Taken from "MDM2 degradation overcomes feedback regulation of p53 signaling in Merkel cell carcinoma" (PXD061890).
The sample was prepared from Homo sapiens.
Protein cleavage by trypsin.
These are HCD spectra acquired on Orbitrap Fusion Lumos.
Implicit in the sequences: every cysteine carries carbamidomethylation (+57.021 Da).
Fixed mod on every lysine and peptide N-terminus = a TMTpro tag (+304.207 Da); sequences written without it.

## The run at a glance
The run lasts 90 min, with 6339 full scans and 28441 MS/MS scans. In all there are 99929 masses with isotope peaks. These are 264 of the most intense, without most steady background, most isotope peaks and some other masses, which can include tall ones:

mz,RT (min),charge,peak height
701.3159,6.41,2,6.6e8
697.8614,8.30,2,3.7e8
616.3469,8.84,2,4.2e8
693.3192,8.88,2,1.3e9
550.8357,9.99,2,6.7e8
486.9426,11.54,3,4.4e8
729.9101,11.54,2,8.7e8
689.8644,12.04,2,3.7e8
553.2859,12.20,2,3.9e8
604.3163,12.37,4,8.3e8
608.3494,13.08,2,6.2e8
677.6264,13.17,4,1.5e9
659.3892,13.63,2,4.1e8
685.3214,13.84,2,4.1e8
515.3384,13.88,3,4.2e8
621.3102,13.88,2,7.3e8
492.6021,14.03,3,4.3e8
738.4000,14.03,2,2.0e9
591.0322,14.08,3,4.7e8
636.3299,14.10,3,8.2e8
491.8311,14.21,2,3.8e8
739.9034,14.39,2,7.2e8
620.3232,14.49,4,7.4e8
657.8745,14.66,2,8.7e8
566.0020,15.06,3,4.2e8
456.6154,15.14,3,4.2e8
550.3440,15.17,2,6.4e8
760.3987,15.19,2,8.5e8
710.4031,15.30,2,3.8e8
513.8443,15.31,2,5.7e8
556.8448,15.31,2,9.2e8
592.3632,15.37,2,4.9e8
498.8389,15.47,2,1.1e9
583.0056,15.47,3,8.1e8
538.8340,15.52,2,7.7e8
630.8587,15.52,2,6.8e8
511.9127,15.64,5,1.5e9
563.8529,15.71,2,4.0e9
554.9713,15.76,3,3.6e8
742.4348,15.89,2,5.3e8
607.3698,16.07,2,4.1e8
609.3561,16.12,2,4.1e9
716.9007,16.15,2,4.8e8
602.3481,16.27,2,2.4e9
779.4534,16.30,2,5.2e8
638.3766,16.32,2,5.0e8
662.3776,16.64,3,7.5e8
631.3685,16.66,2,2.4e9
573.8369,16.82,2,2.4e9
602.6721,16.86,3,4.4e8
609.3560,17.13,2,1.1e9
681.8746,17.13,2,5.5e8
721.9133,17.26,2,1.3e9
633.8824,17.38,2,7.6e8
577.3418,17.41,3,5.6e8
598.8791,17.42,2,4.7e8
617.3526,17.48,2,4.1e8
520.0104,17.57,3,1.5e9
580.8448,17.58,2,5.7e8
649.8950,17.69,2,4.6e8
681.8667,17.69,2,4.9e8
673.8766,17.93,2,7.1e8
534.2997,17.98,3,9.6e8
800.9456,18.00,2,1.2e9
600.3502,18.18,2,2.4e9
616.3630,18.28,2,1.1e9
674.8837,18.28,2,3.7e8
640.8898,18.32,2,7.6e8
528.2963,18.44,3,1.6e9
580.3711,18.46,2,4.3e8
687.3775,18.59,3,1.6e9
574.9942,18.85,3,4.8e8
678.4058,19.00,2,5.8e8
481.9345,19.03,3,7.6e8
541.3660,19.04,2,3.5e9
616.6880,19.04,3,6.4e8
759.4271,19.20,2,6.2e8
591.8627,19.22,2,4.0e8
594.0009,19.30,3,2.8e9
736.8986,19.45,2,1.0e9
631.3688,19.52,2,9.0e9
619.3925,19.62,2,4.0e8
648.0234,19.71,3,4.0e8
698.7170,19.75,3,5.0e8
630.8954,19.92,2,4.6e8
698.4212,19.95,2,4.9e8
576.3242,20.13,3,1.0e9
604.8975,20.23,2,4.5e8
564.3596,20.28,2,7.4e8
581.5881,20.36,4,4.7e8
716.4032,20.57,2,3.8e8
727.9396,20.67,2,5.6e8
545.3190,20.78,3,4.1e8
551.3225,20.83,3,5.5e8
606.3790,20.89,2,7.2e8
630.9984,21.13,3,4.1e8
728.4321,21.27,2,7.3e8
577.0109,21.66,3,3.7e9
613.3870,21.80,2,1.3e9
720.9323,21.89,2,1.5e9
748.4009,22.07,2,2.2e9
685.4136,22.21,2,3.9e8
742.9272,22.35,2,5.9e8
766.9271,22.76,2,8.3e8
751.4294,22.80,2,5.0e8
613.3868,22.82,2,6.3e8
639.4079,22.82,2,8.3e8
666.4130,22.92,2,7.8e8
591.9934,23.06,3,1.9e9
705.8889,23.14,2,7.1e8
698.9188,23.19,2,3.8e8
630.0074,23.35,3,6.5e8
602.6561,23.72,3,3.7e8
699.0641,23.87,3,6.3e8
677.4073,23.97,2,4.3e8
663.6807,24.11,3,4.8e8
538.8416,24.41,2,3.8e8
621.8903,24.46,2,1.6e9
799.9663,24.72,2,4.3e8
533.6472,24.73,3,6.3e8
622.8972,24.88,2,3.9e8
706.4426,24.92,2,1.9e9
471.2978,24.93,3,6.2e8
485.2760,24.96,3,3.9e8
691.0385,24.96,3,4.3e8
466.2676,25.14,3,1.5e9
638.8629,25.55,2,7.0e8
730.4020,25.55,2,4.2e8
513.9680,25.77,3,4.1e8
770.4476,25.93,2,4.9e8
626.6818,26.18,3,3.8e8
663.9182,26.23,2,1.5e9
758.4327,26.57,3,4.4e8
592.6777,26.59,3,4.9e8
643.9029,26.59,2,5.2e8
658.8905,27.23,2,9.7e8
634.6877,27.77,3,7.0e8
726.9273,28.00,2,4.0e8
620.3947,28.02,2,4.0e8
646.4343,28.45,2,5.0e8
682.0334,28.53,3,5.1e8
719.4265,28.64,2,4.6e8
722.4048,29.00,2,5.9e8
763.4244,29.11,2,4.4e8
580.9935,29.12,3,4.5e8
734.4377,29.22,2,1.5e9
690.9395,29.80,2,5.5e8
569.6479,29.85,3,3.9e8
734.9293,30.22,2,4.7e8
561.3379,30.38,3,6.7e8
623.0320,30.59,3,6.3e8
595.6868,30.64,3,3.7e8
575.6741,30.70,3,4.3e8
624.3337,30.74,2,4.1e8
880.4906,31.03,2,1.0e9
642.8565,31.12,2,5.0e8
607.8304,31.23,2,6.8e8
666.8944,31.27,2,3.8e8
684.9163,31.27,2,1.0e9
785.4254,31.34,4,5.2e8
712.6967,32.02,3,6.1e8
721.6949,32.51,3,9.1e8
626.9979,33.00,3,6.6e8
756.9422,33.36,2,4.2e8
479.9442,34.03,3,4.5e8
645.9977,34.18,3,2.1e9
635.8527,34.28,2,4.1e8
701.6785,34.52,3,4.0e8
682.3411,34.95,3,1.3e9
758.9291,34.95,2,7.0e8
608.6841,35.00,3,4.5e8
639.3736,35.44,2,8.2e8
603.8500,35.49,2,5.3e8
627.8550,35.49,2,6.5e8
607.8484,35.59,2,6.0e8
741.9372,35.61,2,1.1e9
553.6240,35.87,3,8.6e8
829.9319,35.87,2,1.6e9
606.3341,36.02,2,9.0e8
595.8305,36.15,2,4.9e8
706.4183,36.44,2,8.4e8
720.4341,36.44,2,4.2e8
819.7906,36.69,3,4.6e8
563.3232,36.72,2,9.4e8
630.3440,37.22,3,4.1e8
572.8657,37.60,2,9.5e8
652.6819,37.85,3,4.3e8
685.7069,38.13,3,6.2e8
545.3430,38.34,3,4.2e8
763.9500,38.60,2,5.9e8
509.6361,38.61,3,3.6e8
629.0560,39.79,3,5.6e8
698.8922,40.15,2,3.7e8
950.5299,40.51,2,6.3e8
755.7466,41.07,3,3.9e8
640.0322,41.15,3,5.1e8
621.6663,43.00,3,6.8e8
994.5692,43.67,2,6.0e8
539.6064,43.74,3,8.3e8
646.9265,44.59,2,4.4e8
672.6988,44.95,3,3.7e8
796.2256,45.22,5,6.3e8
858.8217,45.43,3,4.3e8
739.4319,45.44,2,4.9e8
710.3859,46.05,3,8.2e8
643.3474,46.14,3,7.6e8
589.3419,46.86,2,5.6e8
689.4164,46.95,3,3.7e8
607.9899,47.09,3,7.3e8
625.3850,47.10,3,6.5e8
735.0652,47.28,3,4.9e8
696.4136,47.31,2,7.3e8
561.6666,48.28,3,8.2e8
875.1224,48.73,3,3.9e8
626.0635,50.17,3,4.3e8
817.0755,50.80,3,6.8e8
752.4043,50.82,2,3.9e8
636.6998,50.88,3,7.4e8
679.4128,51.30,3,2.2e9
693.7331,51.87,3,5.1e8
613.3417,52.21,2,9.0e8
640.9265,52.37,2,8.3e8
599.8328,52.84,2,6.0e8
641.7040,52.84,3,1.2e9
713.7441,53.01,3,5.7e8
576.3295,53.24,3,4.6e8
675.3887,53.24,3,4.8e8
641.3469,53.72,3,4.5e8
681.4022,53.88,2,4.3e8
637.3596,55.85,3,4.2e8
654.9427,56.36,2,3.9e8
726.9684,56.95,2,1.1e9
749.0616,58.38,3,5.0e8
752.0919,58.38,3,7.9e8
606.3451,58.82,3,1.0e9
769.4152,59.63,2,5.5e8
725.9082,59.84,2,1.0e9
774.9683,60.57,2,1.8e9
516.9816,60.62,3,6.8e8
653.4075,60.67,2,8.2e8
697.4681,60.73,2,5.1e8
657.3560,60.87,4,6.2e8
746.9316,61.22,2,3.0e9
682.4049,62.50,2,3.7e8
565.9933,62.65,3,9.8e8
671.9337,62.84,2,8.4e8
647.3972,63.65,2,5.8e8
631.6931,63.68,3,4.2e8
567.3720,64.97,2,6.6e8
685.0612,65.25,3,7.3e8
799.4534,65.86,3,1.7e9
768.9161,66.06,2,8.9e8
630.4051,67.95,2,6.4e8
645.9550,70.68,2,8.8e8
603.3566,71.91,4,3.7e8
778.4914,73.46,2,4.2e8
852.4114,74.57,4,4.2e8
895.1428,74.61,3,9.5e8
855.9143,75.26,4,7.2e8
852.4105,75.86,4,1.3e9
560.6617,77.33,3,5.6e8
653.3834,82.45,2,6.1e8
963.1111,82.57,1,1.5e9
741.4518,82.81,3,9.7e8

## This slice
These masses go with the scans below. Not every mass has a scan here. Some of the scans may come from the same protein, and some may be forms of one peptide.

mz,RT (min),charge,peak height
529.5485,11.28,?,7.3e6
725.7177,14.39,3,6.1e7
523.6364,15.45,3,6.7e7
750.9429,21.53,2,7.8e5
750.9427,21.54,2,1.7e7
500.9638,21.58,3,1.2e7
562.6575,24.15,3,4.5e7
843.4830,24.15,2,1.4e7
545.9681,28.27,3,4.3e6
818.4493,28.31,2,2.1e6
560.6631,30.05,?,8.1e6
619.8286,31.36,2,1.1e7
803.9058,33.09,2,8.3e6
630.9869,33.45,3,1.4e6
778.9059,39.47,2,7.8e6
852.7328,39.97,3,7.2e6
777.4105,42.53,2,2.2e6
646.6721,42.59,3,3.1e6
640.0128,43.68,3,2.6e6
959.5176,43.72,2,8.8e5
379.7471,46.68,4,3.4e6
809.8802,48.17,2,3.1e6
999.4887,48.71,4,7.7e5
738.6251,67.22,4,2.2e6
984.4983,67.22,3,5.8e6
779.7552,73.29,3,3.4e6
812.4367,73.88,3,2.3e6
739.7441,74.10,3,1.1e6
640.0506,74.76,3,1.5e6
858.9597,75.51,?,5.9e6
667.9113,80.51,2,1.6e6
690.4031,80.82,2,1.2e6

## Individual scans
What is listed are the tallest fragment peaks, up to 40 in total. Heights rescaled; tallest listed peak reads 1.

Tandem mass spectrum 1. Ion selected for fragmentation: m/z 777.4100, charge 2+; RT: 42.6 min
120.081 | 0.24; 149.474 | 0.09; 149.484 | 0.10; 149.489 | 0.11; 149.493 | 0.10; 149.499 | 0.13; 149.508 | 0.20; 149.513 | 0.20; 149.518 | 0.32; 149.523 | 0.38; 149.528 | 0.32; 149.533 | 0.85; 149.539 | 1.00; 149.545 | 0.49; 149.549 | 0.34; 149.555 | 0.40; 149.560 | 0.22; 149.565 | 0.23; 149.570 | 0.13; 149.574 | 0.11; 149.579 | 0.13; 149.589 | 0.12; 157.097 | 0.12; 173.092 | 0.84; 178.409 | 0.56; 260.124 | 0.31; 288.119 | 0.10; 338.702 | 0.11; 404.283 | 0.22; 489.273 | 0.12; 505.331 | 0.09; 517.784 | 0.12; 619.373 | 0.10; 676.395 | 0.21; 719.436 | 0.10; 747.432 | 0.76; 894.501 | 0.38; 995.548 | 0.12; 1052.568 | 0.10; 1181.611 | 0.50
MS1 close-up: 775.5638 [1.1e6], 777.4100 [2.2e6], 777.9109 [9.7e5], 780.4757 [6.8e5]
Explained peaks:
m/z 173.092: y(2) +PG
m/z 260.124: y(3) +S
m/z 404.283: b(1) +V
m/z 505.331: b(2) +T
m/z 619.373: b(3) +N
m/z 676.395: b(4) +G
m/z 747.432: b(5) +A
m/z 894.501: b(6) +F
m/z 995.548: b(7) +T
m/z 1052.568: b(8) +G
m/z 1181.611: b(9) +E
m/z 719.436: a(5)
m/z 288.119: internal-TGE
m/z 120.081: immonium F
Suggested sequence: VTNGAFTGEISPG
Confidence: almost certain, 99%
Protein: Triosephosphate isomerase (TPI1, P60174)

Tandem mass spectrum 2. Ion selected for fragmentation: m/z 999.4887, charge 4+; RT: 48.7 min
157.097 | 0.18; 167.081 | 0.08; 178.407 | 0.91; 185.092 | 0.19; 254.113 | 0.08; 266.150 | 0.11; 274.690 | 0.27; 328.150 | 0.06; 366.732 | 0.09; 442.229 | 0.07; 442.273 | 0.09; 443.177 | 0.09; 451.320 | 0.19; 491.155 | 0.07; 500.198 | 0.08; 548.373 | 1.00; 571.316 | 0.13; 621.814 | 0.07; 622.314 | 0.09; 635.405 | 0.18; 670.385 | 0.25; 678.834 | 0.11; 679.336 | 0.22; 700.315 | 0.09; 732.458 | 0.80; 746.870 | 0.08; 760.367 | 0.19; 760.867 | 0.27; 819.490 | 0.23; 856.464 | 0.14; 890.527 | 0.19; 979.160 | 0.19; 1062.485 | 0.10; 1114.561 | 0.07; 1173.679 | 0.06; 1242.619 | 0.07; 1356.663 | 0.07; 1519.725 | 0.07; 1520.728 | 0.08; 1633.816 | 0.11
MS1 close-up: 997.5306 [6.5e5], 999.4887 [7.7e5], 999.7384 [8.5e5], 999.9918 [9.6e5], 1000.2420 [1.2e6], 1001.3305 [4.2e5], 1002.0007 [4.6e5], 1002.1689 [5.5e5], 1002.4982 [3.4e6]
Explained peaks:
m/z 451.320: y(1) +K
m/z 548.373: y(2) +P
m/z 274.690: y(2)^2
m/z 635.405: y(3) +S
m/z 732.458: y(4) +P
m/z 366.732: y(4)^2
m/z 819.490: y(5) +S
m/z 890.527: y(6) +A
m/z 1173.679: y(9) +PSV
m/z 442.273: b(1) +H
m/z 571.316: b(2) +E
m/z 670.385: b(3) +V
m/z 856.464: b(4) +W
m/z 1114.561: b(7) +GSN
m/z 1242.619: b(8) +Q
m/z 621.814: b(8)^2
m/z 1356.663: b(9) +N
m/z 678.834: b(9)^2
m/z 1519.725: b(10) +Y
m/z 760.367: b(10)^2
m/z 157.097: internal-SP-CO
m/z 167.081: internal-SP-H2O
m/z 185.092: internal-SP
m/z 328.150: internal-PET
m/z 442.229: internal-PSVAS
m/z 443.177: internal-TDPE
m/z 491.155: internal-CNTD
m/z 500.198: internal-PETDG
m/z 622.314: b(8)^2+i
m/z 760.867: b(10)^2+i
m/z 1520.728: b(10)+i
Suggested sequence: HEVWGSNQNYICNTDPETDGLSPSVASPSPK
Confidence: almost certain, 99%
Protein: NEDD4-binding protein 1 (N4BP1, O75113)

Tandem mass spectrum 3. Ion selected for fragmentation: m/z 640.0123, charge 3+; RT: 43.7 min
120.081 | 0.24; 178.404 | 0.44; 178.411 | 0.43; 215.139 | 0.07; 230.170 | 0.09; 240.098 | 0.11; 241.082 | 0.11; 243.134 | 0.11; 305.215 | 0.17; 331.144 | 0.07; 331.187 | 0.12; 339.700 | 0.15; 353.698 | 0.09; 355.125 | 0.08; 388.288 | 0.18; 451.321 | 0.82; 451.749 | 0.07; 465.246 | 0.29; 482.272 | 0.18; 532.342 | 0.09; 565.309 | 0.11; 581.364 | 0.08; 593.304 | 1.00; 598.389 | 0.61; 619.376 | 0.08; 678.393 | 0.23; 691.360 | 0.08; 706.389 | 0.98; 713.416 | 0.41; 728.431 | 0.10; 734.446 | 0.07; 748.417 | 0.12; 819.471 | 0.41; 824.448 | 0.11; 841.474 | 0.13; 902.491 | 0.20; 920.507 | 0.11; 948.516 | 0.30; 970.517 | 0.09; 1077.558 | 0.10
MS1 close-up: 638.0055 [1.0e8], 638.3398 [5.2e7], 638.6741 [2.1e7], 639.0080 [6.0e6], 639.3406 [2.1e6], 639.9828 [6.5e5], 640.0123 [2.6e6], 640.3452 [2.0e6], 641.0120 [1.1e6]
Explained peaks:
m/z 451.321: y(1) +K
m/z 598.389: y(2) +F
m/z 713.416: y(3) +D
m/z 841.474: y(4) +Q
m/z 970.517: y(5) +E
m/z 465.246: b(1) +C
m/z 593.304: b(2) +Q
m/z 706.389: b(3) +I
m/z 819.471: b(4) +L
m/z 948.516: b(5) +E
m/z 1077.558: b(6) +E
m/z 581.364: y(2)-NH3
m/z 824.448: y(4)-NH3
m/z 565.309: a(2)
m/z 678.393: a(3)
m/z 215.139: internal-LE-CO
m/z 243.134: internal-LE
m/z 120.081: immonium F
m/z 305.215: intact tag
Suggested sequence: CQILEEQDFK
Confidence: almost certain, 99%
Protein: Glomulin (GLMN, Q92990)

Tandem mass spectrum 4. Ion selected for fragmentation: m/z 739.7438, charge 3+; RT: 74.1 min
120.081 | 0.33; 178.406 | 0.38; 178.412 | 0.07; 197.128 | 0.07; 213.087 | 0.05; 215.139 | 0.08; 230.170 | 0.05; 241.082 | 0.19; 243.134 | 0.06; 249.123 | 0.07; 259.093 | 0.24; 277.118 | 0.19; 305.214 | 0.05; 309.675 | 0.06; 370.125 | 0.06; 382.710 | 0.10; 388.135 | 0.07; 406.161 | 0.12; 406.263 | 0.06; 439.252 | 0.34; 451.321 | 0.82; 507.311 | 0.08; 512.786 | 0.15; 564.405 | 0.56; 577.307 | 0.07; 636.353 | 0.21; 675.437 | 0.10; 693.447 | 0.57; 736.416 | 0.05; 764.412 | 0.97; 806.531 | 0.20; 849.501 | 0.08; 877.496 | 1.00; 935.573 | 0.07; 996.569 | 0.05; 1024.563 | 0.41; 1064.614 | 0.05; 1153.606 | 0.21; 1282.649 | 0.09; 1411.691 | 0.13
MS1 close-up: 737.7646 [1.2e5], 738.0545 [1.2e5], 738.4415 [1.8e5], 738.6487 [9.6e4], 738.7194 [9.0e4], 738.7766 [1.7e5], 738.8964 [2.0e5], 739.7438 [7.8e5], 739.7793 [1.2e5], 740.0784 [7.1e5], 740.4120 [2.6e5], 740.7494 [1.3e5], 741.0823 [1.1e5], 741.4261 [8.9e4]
Explained peaks:
m/z 451.321: y(1) +K
m/z 564.405: y(2) +L
m/z 693.447: y(3) +E
m/z 806.531: y(4) +I
m/z 935.573: y(5) +E
m/z 1064.614: y(6) +E
m/z 406.263: b(1) +T
m/z 507.311: b(2) +T
m/z 636.353: b(3) +E
m/z 764.412: b(4) +Q
m/z 877.496: b(5) +L
m/z 1024.563: b(6) +F
m/z 1153.606: b(7) +E
m/z 1282.649: b(8) +E
m/z 1411.691: b(9) +E
m/z 675.437: y(3)-H2O
m/z 736.416: a(4)
m/z 849.501: a(5)
m/z 996.569: a(6)
m/z 215.139: internal-EI-CO
m/z 241.082: internal-EE-H2O
m/z 243.134: internal-EI
m/z 249.123: internal-FE-CO
m/z 259.093: internal-EE
m/z 277.118: internal-FE
m/z 370.125: internal-EEE-H2O
m/z 388.135: internal-EEE
m/z 406.161: internal-FEE
m/z 120.081: immonium F
m/z 305.214: intact tag
Suggested sequence: TTEQLFEEEIELK
Confidence: almost certain, 99%
Protein: G patch domain-containing protein 3 (GPATCH3, Q96I76)

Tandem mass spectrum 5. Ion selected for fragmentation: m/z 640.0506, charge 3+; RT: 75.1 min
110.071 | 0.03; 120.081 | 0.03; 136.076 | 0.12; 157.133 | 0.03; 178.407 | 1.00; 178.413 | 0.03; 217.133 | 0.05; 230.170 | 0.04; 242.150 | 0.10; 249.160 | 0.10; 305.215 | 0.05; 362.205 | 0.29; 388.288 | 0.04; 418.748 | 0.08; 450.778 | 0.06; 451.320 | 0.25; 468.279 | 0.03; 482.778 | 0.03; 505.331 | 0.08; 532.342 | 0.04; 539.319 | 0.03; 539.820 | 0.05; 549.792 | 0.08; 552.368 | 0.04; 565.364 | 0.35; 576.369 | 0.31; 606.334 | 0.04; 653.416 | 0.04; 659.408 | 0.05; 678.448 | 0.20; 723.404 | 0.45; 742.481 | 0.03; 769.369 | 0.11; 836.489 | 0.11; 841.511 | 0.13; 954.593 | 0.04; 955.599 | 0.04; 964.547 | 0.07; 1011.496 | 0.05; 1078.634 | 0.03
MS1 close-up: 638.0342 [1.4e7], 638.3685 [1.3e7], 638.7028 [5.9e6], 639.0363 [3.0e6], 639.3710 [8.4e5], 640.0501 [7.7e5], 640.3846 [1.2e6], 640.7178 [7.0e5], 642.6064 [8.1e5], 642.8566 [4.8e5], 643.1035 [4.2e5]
Explained peaks:
m/z 451.320: y(1) +K
m/z 565.364: y(2) +N
m/z 678.448: y(3) +I
m/z 841.511: y(4) +Y
m/z 954.593: y(5) +L
m/z 505.331: b(2) +SL
m/z 576.369: b(3) +A
m/z 723.404: b(4) +M(+15.99)
m/z 836.489: b(5) +L
m/z 964.547: b(6) +Q
m/z 659.408: b(4)-CH4SO
m/z 242.150: internal-LQ
m/z 136.076: immonium Y
m/z 305.215: intact tag
m/z 955.599: y(5)+i
Suggested sequence: SLAM(+15.99)LQLYINK
Confidence: almost certain, 99%
Protein: Glomulin (GLMN, Q92990)

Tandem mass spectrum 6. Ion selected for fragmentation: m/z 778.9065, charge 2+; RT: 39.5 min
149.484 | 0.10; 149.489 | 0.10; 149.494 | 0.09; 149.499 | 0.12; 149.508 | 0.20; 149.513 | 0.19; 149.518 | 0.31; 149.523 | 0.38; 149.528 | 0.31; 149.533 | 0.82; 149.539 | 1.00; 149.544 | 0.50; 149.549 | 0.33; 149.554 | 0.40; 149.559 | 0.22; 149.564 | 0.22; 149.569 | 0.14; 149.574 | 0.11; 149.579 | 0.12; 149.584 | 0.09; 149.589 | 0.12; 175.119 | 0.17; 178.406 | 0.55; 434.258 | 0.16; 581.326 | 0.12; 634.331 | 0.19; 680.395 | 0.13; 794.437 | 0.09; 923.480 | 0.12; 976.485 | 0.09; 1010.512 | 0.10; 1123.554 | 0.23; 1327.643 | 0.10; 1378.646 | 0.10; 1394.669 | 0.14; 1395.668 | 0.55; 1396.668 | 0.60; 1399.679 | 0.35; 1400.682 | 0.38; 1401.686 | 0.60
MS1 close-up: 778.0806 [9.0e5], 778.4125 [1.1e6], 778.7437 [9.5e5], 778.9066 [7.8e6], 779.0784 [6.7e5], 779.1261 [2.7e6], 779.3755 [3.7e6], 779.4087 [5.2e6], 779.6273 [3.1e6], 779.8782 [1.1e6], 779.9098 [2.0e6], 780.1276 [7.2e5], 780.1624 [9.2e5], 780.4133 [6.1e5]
Explained peaks:
m/z 175.119: y(1) +R
m/z 634.331: y(5)
m/z 976.485: y(8) +VNE
m/z 1123.554: y(9) +F
m/z 434.258: b(1) +E
m/z 581.326: b(2) +F
m/z 680.395: b(3) +V
m/z 794.437: b(4) +N
m/z 923.480: b(5) +E
m/z 1010.512: b(6) +S
Suggested sequence: EFVNESVSWR
Confidence: highly likely, 90%
Protein: NEDD4-binding protein 1 (N4BP1, O75113)

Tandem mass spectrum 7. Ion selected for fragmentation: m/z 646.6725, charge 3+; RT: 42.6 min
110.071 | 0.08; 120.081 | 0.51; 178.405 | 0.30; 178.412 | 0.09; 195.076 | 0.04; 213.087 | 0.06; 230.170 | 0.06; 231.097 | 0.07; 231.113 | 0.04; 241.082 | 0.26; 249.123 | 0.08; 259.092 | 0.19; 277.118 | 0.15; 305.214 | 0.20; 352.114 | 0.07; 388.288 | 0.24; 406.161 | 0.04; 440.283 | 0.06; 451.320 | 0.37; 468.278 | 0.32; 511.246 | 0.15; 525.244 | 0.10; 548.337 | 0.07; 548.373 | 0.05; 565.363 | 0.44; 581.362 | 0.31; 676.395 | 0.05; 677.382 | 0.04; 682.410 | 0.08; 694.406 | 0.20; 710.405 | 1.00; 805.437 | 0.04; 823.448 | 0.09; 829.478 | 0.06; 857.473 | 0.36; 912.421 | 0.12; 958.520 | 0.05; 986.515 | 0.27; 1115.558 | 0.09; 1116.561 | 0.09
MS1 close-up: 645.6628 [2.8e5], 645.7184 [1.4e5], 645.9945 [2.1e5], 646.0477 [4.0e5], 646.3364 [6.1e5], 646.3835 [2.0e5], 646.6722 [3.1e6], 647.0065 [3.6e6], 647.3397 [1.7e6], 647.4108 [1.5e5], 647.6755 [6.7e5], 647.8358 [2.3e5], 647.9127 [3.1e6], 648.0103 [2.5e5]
Explained peaks:
m/z 451.320: y(1) +K
m/z 565.363: y(2) +N
m/z 694.406: y(3) +E
m/z 823.448: y(4) +E
m/z 468.278: b(1) +Y
m/z 581.362: b(2) +L
m/z 710.405: b(3) +E
m/z 857.473: b(4) +F
m/z 986.515: b(5) +E
m/z 1115.558: b(6) +E
m/z 548.337: y(2)-NH3
m/z 676.395: y(3)-H2O
m/z 677.382: y(3)-NH3
m/z 805.437: y(4)-H2O
m/z 440.283: a(1)
m/z 682.410: a(3)
m/z 829.478: a(4)
m/z 958.520: a(5)
m/z 231.097: internal-EE-CO
m/z 241.082: internal-EE-H2O
m/z 249.123: internal-EF-CO
m/z 259.092: internal-EE
m/z 277.118: internal-EF
m/z 406.161: internal-EFE
m/z 120.081: immonium F
m/z 305.214: intact tag
m/z 1116.561: b(6)+i
Suggested sequence: YLEFEEEENK
Confidence: almost certain, 99%
Protein: Glomulin (GLMN, Q92990)

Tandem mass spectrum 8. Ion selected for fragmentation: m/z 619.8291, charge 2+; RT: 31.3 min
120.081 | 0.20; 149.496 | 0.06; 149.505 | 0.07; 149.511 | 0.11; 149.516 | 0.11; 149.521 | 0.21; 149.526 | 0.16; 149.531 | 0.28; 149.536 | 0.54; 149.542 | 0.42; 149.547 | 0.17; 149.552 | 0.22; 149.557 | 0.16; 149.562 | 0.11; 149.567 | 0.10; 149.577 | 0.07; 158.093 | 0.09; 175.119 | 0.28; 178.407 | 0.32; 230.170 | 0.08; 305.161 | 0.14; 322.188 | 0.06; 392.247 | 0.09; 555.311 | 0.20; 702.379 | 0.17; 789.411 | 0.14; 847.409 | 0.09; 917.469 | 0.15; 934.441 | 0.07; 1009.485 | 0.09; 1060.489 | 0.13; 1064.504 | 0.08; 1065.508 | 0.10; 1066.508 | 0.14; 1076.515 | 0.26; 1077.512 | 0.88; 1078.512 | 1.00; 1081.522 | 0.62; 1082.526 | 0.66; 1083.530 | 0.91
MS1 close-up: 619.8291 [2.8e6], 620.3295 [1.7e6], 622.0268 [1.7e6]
Explained peaks:
m/z 175.119: y(1) +R
m/z 322.188: y(2) +F
m/z 847.409: y(6)
m/z 392.247: b(1) +S
m/z 555.311: b(2) +Y
m/z 702.379: b(3) +F
m/z 789.411: b(4) +S
m/z 917.469: b(5) +Q
m/z 158.093: y(1)-NH3
m/z 305.161: y(2)-NH3
m/z 120.081: immonium F
Suggested sequence: SYFSQFR
Confidence: almost certain, 99%
Protein: G patch domain-containing protein 3 (GPATCH3, Q96I76) (or a close relative)

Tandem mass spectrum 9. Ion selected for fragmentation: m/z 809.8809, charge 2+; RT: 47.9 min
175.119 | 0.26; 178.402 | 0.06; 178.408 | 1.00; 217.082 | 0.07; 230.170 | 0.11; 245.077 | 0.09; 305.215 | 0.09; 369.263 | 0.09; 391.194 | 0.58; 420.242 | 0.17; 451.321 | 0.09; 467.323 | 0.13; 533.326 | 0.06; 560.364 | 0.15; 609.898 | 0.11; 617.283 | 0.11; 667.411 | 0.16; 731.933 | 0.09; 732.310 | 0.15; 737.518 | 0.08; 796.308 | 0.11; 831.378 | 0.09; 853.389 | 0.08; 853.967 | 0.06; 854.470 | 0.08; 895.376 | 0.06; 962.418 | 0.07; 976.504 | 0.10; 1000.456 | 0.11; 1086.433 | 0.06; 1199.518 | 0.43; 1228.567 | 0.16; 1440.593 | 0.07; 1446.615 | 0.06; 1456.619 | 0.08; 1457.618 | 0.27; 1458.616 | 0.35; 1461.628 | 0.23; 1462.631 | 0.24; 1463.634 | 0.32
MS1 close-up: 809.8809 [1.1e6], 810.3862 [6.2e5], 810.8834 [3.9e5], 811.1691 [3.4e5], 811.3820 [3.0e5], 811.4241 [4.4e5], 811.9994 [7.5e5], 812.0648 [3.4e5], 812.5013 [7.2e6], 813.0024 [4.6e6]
Explained peaks:
m/z 175.119: y(1) +R
m/z 391.194: y(3) +SE
m/z 1086.433: y(8)
m/z 1199.518: y(9) +L
m/z 420.242: b(1) +D
m/z 533.326: b(2) +L
m/z 853.389: b(4) +CC
m/z 1000.456: b(5) +F
m/z 1228.567: b(7) +LD
m/z 305.215: intact tag
Suggested sequence: DLCCFLDSER
Confidence: almost certain, 99%
Protein: Coiled-coil domain-containing protein 85B (CCDC85B, Q15834)

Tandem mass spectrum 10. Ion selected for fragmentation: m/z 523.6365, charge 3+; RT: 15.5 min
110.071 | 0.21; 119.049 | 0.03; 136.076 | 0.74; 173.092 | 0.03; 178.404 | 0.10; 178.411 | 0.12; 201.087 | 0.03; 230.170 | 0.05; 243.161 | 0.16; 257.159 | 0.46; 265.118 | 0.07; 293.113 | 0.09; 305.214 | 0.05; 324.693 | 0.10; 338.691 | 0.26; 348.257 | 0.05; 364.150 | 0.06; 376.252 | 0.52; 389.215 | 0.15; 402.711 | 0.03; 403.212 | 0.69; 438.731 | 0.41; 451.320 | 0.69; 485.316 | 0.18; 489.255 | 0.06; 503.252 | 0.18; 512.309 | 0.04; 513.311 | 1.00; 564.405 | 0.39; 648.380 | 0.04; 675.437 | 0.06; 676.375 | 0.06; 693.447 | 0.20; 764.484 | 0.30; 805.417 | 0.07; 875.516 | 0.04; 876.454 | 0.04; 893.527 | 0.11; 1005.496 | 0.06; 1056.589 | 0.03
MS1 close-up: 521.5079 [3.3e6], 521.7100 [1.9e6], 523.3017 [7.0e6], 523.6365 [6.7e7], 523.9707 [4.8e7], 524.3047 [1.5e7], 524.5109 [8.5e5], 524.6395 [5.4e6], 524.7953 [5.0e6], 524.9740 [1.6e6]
Explained peaks:
m/z 451.320: y(1) +K
m/z 564.405: y(2) +I
m/z 693.447: y(3) +E
m/z 764.484: y(4) +A
m/z 893.527: y(5) +E
m/z 1056.589: y(6) +Y
m/z 376.252: b(1) +A
m/z 513.311: b(2) +H
m/z 257.159: b(2)^2
m/z 676.375: b(3) +Y
m/z 338.691: b(3)^2
m/z 805.417: b(4) +E
m/z 403.212: b(4)^2
m/z 876.454: b(5) +A
m/z 438.731: b(5)^2
m/z 1005.496: b(6) +E
m/z 503.252: b(6)^2
m/z 675.437: y(3)-H2O
m/z 875.516: y(5)-H2O
m/z 348.257: a(1)
m/z 485.316: a(2)
m/z 648.380: a(3)
m/z 173.092: internal-EA-CO
m/z 201.087: internal-EA
m/z 265.118: internal-YE-CO
m/z 293.113: internal-YE
m/z 364.150: internal-YEA
m/z 110.071: immonium H
m/z 136.076: immonium Y
m/z 305.214: intact tag
Suggested sequence: AHYEAEIK
Confidence: almost certain, 99%
Protein: Glomulin (GLMN, Q92990)

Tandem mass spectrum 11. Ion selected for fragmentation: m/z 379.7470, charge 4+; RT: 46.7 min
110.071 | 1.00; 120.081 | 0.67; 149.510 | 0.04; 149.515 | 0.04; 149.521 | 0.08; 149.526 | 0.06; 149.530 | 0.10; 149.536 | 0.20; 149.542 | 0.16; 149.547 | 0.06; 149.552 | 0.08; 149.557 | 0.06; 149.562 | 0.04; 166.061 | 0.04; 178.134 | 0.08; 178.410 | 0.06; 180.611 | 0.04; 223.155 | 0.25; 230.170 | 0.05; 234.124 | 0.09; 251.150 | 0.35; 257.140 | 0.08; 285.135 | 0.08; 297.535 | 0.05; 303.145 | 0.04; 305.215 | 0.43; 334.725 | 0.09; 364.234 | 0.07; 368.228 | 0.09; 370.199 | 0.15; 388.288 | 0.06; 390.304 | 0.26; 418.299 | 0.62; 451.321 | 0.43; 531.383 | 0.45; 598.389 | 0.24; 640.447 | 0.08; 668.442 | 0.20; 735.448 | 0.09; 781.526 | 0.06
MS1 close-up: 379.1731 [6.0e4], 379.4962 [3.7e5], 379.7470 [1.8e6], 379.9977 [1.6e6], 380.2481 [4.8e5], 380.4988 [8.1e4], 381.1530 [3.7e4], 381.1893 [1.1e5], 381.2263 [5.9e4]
Explained peaks:
m/z 451.321: y(1) +K
m/z 598.389: y(2) +F
m/z 735.448: y(3) +H
m/z 368.228: y(3)^2
m/z 418.299: b(1) +L
m/z 531.383: b(2) +L
m/z 668.442: b(3) +H
m/z 334.725: b(3)^2
m/z 781.526: b(4) +L
m/z 390.304: a(1)
m/z 640.447: a(3)
m/z 223.155: internal-LH-CO
m/z 251.150: internal-LH
m/z 257.140: internal-HF-CO
m/z 285.135: internal-HF
m/z 364.234: internal-LHL
m/z 110.071: immonium H
m/z 120.081: immonium F
m/z 305.215: intact tag
Suggested sequence: LLHLHFK
Confidence: almost certain, 99%
Protein: Centromere protein X (CENPX, A8MT69)

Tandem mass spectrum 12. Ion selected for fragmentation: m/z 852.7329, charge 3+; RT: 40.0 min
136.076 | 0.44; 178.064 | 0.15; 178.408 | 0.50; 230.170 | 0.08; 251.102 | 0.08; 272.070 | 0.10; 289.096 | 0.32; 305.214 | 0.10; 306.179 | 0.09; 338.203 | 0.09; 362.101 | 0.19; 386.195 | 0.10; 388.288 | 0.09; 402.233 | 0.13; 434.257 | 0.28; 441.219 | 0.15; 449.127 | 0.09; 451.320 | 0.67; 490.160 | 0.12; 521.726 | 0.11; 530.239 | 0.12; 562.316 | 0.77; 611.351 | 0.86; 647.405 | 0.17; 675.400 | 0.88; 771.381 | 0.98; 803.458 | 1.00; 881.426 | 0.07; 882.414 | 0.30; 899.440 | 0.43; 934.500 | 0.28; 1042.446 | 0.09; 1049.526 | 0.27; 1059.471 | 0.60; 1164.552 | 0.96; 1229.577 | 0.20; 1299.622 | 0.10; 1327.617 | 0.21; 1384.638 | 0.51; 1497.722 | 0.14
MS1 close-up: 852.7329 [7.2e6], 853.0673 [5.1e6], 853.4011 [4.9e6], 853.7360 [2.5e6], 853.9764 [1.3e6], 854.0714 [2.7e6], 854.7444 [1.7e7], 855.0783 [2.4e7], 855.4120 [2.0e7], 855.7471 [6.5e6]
Explained peaks:
m/z 451.320: y(1) +K
m/z 611.351: y(2) +C
m/z 306.179: y(2)^2
m/z 771.381: y(3) +C
m/z 386.195: y(3)^2
m/z 899.440: y(4) +Q
m/z 1059.471: y(5) +C
m/z 530.239: y(5)^2
m/z 1229.577: y(7) +GL
m/z 434.257: b(1) +E
m/z 562.316: b(2) +Q
m/z 675.400: b(3) +I
m/z 803.458: b(4) +Q
m/z 934.500: b(5) +M
m/z 1049.526: b(6) +D
m/z 1164.552: b(7) +D
m/z 1327.617: b(8) +Y
m/z 1384.638: b(9) +G
m/z 1497.722: b(10) +L
m/z 881.426: y(4)-H2O
m/z 882.414: y(4)-NH3
m/z 1042.446: y(5)-NH3
m/z 521.726: y(5)-NH3^2
m/z 647.405: a(3)
m/z 1299.622: a(8)
m/z 289.096: internal-CQ
m/z 362.101: internal-MDD
m/z 449.127: internal-CQC
m/z 490.160: internal-QMDD
m/z 136.076: immonium Y
m/z 305.214: intact tag
Suggested sequence: EQIQMDDYGLCQCCK
Confidence: almost certain, 99%
Protein: Glomulin (GLMN, Q92990)

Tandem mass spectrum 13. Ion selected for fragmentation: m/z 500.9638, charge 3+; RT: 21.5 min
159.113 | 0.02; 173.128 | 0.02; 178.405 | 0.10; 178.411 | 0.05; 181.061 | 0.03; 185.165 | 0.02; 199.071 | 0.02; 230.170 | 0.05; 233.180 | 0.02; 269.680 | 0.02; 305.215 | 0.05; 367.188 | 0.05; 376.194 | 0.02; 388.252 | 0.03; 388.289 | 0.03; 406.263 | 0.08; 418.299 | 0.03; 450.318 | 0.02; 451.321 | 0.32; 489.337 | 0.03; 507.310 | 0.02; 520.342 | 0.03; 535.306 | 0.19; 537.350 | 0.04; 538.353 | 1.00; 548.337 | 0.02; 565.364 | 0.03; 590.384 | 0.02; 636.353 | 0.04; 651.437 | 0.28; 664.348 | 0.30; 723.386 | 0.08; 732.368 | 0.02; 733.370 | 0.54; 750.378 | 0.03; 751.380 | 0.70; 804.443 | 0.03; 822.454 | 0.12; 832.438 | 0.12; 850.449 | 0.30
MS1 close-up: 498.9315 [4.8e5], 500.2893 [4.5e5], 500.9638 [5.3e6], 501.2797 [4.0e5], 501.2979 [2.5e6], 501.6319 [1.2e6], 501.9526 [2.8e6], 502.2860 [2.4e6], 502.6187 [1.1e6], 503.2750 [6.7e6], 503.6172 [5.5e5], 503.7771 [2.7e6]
Explained peaks:
m/z 451.321: y(1) +K
m/z 538.353: y(2) +S
m/z 269.680: y(2)^2
m/z 651.437: y(3) +I
m/z 406.263: b(1) +T
m/z 535.306: b(2) +E
m/z 664.348: b(3) +E
m/z 751.380: b(4) +S
m/z 850.449: b(5) +V
m/z 520.342: y(2)-H2O
m/z 733.370: b(4)-H2O
m/z 832.438: b(5)-H2O
m/z 507.310: a(2)
m/z 636.353: a(3)
m/z 723.386: a(4)
m/z 822.454: a(5)
m/z 305.215: intact tag
Suggested sequence: TEESVISK
Confidence: almost certain, 99%
Protein: Glomulin (GLMN, Q92990)

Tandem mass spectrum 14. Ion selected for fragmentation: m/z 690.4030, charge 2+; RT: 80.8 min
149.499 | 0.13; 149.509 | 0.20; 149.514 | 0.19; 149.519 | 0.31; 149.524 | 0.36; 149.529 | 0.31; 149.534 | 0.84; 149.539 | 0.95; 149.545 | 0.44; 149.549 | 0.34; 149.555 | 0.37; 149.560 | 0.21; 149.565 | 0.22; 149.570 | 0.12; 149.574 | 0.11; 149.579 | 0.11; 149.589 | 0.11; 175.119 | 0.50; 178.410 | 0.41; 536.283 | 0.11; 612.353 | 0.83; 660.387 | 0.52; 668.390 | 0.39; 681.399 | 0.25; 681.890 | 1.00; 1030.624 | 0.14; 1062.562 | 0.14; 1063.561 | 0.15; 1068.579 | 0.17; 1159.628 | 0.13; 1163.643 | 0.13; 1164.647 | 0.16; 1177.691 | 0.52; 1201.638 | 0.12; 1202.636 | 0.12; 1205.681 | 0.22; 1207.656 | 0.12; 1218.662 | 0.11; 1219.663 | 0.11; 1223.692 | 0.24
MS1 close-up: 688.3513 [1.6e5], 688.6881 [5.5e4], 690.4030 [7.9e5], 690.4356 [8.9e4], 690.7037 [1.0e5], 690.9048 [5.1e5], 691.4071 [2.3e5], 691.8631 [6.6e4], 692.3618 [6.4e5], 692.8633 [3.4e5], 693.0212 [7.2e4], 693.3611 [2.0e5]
Explained peaks: none
Suggested sequence: none found

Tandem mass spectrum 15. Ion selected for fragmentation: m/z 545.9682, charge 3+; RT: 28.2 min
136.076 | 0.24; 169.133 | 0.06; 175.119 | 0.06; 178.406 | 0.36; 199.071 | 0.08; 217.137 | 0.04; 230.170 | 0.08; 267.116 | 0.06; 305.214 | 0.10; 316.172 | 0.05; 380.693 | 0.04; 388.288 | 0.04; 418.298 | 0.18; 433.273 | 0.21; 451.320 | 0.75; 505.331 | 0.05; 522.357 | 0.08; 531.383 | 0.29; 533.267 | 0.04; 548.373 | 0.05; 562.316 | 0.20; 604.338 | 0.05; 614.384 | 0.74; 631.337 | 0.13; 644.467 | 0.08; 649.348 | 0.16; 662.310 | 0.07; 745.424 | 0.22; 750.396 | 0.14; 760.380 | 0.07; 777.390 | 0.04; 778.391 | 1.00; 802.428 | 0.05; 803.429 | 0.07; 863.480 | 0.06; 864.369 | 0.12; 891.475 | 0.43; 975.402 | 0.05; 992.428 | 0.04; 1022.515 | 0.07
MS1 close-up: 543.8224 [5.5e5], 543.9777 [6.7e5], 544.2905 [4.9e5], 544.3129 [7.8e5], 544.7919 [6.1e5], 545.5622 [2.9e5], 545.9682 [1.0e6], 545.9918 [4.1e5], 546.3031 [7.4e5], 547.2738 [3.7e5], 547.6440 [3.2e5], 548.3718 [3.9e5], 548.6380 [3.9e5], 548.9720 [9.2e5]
Explained peaks:
m/z 451.320: y(1) +K
m/z 614.384: y(2) +Y
m/z 745.424: y(3) +M
m/z 433.273: b(1) +Q
m/z 562.316: b(2) +E
m/z 649.348: b(3) +S
m/z 778.391: b(4) +E
m/z 891.475: b(5) +L
m/z 1022.515: b(6) +M
m/z 631.337: b(3)-H2O
m/z 760.380: b(4)-H2O
m/z 750.396: a(4)
m/z 863.480: a(5)
m/z 136.076: immonium Y
m/z 305.214: intact tag
Suggested sequence: QESELMYK
Confidence: almost certain, 99%
Protein: MICAL-like protein 2 (MICALL2, Q8IY33)

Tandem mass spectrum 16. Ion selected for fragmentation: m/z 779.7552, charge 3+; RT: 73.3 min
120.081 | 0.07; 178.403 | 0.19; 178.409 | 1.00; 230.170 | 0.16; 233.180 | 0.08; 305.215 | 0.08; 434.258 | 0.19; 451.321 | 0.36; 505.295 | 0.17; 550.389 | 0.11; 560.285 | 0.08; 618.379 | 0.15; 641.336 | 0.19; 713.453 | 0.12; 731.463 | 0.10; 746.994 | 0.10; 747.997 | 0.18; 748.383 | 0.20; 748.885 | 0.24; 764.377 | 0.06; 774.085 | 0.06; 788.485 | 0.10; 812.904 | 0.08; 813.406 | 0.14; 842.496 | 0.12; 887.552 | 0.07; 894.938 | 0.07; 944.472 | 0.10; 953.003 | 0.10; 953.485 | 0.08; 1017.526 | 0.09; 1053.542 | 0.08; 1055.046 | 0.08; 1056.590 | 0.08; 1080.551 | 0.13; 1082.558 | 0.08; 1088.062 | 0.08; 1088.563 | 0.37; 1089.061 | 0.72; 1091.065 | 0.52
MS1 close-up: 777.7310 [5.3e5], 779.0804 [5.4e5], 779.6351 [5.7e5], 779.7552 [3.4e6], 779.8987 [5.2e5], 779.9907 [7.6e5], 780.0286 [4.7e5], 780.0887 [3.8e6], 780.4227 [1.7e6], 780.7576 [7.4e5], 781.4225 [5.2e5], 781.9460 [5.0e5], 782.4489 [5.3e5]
Explained peaks:
m/z 451.321: y(1) +K
m/z 550.389: y(2) +V
m/z 713.453: y(3) +Y
m/z 842.496: y(4) +E
m/z 1056.590: y(6) +VD
m/z 434.258: b(1) +E
m/z 505.295: b(2) +A
m/z 618.379: b(3) +L
m/z 731.463: b(4) +L
m/z 788.485: b(5) +G
m/z 887.552: b(6) +V
m/z 774.085: p-NH3^3
m/z 305.215: intact tag
Suggested sequence: EALLGVQEDVDEYVK, carrying a sodium ion in place of a proton (+21.982 Da) at an undetermined site
Confidence: highly likely, 90%
Protein: Reticulocalbin-2 (RCN2, Q14257)

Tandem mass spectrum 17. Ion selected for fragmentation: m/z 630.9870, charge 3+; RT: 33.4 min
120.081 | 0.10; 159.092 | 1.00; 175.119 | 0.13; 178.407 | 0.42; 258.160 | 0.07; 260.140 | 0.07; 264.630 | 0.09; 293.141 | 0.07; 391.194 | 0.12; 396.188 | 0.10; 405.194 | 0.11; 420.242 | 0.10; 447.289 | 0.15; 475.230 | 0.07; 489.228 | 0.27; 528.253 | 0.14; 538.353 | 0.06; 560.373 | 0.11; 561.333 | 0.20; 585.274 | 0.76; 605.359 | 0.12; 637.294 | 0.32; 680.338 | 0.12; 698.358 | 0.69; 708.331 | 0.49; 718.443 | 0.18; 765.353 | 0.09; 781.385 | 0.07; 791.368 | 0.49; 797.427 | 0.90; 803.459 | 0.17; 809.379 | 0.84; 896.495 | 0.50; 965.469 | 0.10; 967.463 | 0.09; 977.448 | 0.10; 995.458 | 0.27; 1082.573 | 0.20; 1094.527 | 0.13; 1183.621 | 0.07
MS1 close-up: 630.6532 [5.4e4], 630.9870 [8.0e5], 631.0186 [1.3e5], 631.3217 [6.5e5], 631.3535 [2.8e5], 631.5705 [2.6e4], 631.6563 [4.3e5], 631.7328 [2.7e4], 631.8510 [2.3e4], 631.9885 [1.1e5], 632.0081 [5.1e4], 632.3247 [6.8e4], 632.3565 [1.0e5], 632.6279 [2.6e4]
Explained peaks:
m/z 175.119: y(1) +R
m/z 391.194: y(3) +SE
m/z 528.253: y(4) +H
m/z 264.630: y(4)^2
m/z 585.274: y(5) +G
m/z 293.141: y(5)^2
m/z 698.358: y(6) +L
m/z 797.427: y(7) +V
m/z 896.495: y(8) +V
m/z 1082.573: y(9) +W
m/z 1183.621: y(10) +T
m/z 420.242: b(1) +D
m/z 637.294: b(3) +CG
m/z 708.331: b(4) +A
m/z 809.379: b(5) +T
m/z 995.458: b(6) +W
m/z 1094.527: b(7) +V
m/z 791.368: b(5)-H2O
m/z 977.448: b(6)-H2O
m/z 680.338: a(4)
m/z 781.385: a(5)
m/z 967.463: a(6)
m/z 159.092: immonium W
Suggested sequence: DCGATWVVLGHSER
Confidence: almost certain, 99%
Protein: Triosephosphate isomerase (TPI1, P60174)

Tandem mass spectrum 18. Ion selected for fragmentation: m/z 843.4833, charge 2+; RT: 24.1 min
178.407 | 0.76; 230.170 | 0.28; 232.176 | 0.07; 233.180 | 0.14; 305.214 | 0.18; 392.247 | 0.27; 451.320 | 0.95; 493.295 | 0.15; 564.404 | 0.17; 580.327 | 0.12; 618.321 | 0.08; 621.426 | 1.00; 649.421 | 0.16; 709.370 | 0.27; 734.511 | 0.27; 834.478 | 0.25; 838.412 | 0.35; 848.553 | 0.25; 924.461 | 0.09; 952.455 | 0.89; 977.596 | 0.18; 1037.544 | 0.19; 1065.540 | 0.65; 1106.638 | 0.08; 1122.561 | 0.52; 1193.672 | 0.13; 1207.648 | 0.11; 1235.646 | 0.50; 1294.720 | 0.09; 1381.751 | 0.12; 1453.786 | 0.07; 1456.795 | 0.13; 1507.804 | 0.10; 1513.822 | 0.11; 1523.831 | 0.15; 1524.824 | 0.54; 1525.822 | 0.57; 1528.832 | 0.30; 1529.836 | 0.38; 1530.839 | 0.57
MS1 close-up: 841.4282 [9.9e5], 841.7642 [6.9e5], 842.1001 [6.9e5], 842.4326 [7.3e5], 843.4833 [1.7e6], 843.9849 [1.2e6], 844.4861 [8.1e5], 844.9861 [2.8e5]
Explained peaks:
m/z 451.320: y(1) +K
m/z 564.404: y(2) +I
m/z 621.426: y(3) +G
m/z 734.511: y(4) +I
m/z 848.553: y(5) +N
m/z 977.596: y(6) +E
m/z 1106.638: y(7) +E
m/z 1193.672: y(8) +S
m/z 1294.720: y(9) +T
m/z 392.247: b(1) +S
m/z 493.295: b(2) +T
m/z 580.327: b(3) +S
m/z 709.370: b(4) +E
m/z 838.412: b(5) +E
m/z 952.455: b(6) +N
m/z 1065.540: b(7) +I
m/z 1122.561: b(8) +G
m/z 1235.646: b(9) +I
m/z 924.461: a(6)
m/z 1037.544: a(7)
m/z 1207.648: a(9)
m/z 834.478: p-H2O^2
m/z 305.214: intact tag
Suggested sequence: STSEENIGIK
Confidence: almost certain, 99%
Protein: Glomulin (GLMN, Q92990)

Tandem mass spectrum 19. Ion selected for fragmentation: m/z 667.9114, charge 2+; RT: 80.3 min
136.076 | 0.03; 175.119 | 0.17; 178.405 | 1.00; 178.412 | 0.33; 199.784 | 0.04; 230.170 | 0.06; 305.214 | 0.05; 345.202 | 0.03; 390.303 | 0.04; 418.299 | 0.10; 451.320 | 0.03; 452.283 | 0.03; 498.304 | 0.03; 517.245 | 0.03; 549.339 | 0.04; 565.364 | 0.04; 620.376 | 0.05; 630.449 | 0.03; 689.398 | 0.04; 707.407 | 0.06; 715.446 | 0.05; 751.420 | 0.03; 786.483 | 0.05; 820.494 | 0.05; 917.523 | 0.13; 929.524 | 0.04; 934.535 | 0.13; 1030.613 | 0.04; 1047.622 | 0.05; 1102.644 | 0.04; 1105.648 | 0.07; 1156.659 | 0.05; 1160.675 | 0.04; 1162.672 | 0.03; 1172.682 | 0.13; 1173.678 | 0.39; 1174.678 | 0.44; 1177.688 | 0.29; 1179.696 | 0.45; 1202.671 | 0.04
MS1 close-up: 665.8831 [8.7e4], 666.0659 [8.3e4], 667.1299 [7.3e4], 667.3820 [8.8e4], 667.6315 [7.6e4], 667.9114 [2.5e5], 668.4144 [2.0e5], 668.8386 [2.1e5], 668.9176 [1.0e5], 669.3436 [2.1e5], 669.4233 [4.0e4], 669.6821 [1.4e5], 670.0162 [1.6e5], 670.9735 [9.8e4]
Explained peaks:
m/z 175.119: y(1) +R
m/z 715.446: y(6)
m/z 786.483: y(7) +A
m/z 917.523: y(8) +M
m/z 418.299: b(1) +I
m/z 549.339: b(2) +M
m/z 620.376: b(3) +A
m/z 707.407: b(4) +S
m/z 820.494: b(5) +L
m/z 934.535: b(6) +N
m/z 1047.622: b(7) +L
m/z 498.304: y(4)-NH3
m/z 689.398: b(4)-H2O
m/z 390.303: a(1)
m/z 305.214: intact tag
Suggested sequence: IMASLNLLR
Confidence: almost certain, 99%
Protein: Glomulin (GLMN, Q92990)

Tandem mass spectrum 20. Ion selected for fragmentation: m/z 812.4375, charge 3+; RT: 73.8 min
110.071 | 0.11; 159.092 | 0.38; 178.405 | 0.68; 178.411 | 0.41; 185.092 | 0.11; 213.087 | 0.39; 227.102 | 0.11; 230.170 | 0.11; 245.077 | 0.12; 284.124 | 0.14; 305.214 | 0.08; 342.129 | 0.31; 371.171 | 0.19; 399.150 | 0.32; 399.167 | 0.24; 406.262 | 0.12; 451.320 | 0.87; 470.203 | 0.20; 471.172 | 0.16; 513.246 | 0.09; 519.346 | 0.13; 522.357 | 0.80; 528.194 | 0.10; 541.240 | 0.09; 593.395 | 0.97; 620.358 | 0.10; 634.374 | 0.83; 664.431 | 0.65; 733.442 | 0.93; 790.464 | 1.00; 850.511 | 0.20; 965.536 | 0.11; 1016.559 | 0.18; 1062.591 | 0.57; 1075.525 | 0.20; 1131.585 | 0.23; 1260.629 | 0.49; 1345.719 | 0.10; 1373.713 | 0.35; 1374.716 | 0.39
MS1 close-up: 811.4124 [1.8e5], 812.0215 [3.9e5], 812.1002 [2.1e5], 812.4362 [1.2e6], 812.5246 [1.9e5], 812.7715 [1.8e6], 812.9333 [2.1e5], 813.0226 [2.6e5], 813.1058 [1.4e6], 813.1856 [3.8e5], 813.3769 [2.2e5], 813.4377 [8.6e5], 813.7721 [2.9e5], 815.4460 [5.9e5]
Explained peaks:
m/z 451.320: y(1) +K
m/z 522.357: y(2) +A
m/z 593.395: y(3) +A
m/z 664.431: y(4) +A
m/z 850.511: y(5) +W
m/z 965.536: y(6) +D
m/z 1062.591: y(7) +P
m/z 406.262: b(1) +T
m/z 519.346: b(2) +L
m/z 634.374: b(3) +D
m/z 733.442: b(4) +V
m/z 790.464: b(5) +G
m/z 1016.559: b(7) +PE
m/z 1131.585: b(8) +D
m/z 1260.629: b(9) +E
m/z 1373.713: b(10) +L
m/z 1345.719: a(10)
m/z 185.092: internal-PD-CO
m/z 213.087: internal-PD
m/z 227.102: internal-PE
m/z 245.077: internal-ED
m/z 284.124: internal-GPE
m/z 342.129: internal-PED
m/z 399.150: internal-GPED
m/z 399.167: internal-PDW
m/z 470.203: internal-PDWA
m/z 471.172: internal-PEDE
m/z 541.240: internal-PDWAA
m/z 159.092: immonium W
m/z 305.214: intact tag
m/z 1374.716: b(10)+i
Suggested sequence: TLDVGPEDELPDWAAAK
Confidence: almost certain, 99%
Protein: Phosphorylase b kinase gamma catalytic chain, liver/testis isoform (PHKG2, P15735)

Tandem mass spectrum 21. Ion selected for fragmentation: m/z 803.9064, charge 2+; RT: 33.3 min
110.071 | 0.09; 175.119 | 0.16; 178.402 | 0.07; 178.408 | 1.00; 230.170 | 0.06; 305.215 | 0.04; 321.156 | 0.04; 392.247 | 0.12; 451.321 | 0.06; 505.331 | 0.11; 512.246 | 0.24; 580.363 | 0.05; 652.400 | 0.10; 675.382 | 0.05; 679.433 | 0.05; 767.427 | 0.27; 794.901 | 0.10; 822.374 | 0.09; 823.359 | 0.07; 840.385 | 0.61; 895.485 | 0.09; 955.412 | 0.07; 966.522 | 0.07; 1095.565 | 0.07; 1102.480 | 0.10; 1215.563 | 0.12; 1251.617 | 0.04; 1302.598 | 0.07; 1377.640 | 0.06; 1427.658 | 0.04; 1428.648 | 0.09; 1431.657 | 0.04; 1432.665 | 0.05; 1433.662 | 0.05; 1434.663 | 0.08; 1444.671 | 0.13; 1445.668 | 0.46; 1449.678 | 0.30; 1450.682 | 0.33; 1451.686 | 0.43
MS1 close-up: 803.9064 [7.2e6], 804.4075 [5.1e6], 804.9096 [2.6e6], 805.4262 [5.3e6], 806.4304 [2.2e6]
Explained peaks:
m/z 175.119: y(1) +R
m/z 512.246: y(4) +SSY
m/z 840.385: y(7) +QAE
m/z 955.412: y(8) +D
m/z 1102.480: y(9) +F
m/z 1215.563: y(10) +L
m/z 392.247: b(1) +S
m/z 505.331: b(2) +L
m/z 652.400: b(3) +F
m/z 767.427: b(4) +D
m/z 895.485: b(5) +Q
m/z 966.522: b(6) +A
m/z 1095.565: b(7) +E
m/z 321.156: y(2)-NH3
m/z 822.374: y(7)-H2O
m/z 823.359: y(7)-NH3
m/z 1251.617: b(9)-H2O
m/z 794.901: p-H2O^2
m/z 305.215: intact tag
Suggested sequence: SLFDQAESSYR
Confidence: almost certain, 99%
Protein: Isoform 2 of Elongation factor 1-delta (EEF1D, P29692-2)

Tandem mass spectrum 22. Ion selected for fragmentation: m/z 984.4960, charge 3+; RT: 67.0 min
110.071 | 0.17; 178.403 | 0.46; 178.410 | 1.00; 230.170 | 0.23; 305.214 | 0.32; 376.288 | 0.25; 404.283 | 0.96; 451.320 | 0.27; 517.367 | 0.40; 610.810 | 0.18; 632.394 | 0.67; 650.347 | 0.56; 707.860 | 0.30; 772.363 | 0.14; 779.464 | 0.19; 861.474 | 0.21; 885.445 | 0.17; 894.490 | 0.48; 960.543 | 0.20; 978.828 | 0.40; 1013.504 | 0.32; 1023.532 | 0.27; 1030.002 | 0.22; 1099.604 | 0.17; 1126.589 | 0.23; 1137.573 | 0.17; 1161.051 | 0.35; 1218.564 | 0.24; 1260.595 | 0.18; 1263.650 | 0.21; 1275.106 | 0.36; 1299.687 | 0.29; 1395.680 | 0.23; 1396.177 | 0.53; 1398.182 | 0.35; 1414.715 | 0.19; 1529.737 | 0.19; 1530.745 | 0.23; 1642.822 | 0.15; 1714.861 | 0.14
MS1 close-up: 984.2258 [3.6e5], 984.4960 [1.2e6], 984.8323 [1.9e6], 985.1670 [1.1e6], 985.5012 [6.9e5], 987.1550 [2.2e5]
Explained peaks:
m/z 451.320: y(1) +K
m/z 1099.604: y(6)
m/z 1299.687: y(8) +AE
m/z 650.347: y(8)^2
m/z 1414.715: y(9) +D
m/z 707.860: y(9)^2
m/z 1529.737: y(10) +D
m/z 1642.822: y(11) +L
m/z 404.283: b(1) +V
m/z 517.367: b(2) +I
m/z 632.394: b(3) +D
m/z 779.464: b(4) +F
m/z 894.490: b(5) +D
m/z 1023.532: b(6) +E
m/z 1137.573: b(7) +N
m/z 376.288: a(1)
m/z 978.828: p-NH3^3
m/z 305.214: intact tag
m/z 1530.745: y(10)+i
Suggested sequence: VIDFDENTALDDAEEESFRK
Confidence: almost certain, 99%
Protein: Reticulocalbin-2 (RCN2, Q14257)

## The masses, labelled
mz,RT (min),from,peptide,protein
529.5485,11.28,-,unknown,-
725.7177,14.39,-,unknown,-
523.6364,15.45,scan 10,AHYEAEIK,GLMN
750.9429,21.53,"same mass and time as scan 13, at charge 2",TEESVISK,GLMN
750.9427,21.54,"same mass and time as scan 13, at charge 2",TEESVISK,GLMN
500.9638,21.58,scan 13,TEESVISK,GLMN
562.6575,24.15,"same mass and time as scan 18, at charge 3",STSEENIGIK,GLMN
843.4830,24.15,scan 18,STSEENIGIK,GLMN
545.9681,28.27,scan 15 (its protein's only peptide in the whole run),QESELMYK,MICALL2 (rests on one peptide)
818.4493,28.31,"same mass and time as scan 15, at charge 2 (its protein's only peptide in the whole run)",QESELMYK,MICALL2 (rests on one peptide)
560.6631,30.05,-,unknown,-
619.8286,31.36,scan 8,SYFSQFR,GPATCH3 (or a close relative)
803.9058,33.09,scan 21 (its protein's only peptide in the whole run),SLFDQAESSYR,EEF1D (rests on one peptide)
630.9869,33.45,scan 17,DCGATWVVLGHSER,TPI1
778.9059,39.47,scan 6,EFVNESVSWR,N4BP1
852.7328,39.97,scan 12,EQIQMDDYGLCQCCK,GLMN
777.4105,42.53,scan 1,VTNGAFTGEISPG,TPI1
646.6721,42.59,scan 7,YLEFEEEENK,GLMN
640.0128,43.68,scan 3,CQILEEQDFK,GLMN
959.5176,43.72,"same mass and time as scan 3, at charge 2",CQILEEQDFK,GLMN
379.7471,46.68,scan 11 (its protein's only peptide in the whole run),LLHLHFK,CENPX (rests on one peptide)
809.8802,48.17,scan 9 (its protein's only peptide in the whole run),DLCCFLDSER,CCDC85B (rests on one peptide)
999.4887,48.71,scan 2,HEVWGSNQNYICNTDPETDGLSPSVASPSPK,N4BP1
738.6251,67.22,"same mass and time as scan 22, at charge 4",VIDFDENTALDDAEEESFRK,RCN2
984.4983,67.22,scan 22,VIDFDENTALDDAEEESFRK,RCN2
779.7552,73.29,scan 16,EALLGVQEDVDEYVK with a sodium ion in place of a proton (+21.982 Da) (unlocalised),RCN2
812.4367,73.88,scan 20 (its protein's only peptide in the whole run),TLDVGPEDELPDWAAAK,PHKG2 (rests on one peptide)
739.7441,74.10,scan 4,TTEQLFEEEIELK,GPATCH3
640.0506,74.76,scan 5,SLAM(+15.99)LQLYINK,GLMN
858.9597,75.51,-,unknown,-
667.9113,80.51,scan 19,IMASLNLLR,GLMN
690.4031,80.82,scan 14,unknown,-

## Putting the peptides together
- Scans 1 and 17: 2 peptides of Triosephosphate isomerase (TPI1, P60174). These scans cover residues 70-82 and 86-99 of its 249 residues.
- Scans 2 and 6: 2 peptides of NEDD4-binding protein 1 (N4BP1, O75113). These scans cover residues 472-502 and 727-736 of its 896 residues.
- Scans 3, 5, 7, 10, 12, 13, 18 and 19: 8 peptides of Glomulin (GLMN, Q92990). These scans cover residues 13-22, 164-178, 271-280, 327-334, 384-394, 471-479, 518-525 and 585-594 of its 594 residues.
- Scans 4 and 8: 2 peptides of G patch domain-containing protein 3 (GPATCH3, Q96I76). These scans cover residues 31-37 and 316-328 of its 525 residues. 1 of the peptides could also come from a close relative.
- Scans 16 and 22: 2 peptides of Reticulocalbin-2 (RCN2, Q14257). These scans cover residues 42-56 and 130-149 of its 317 residues.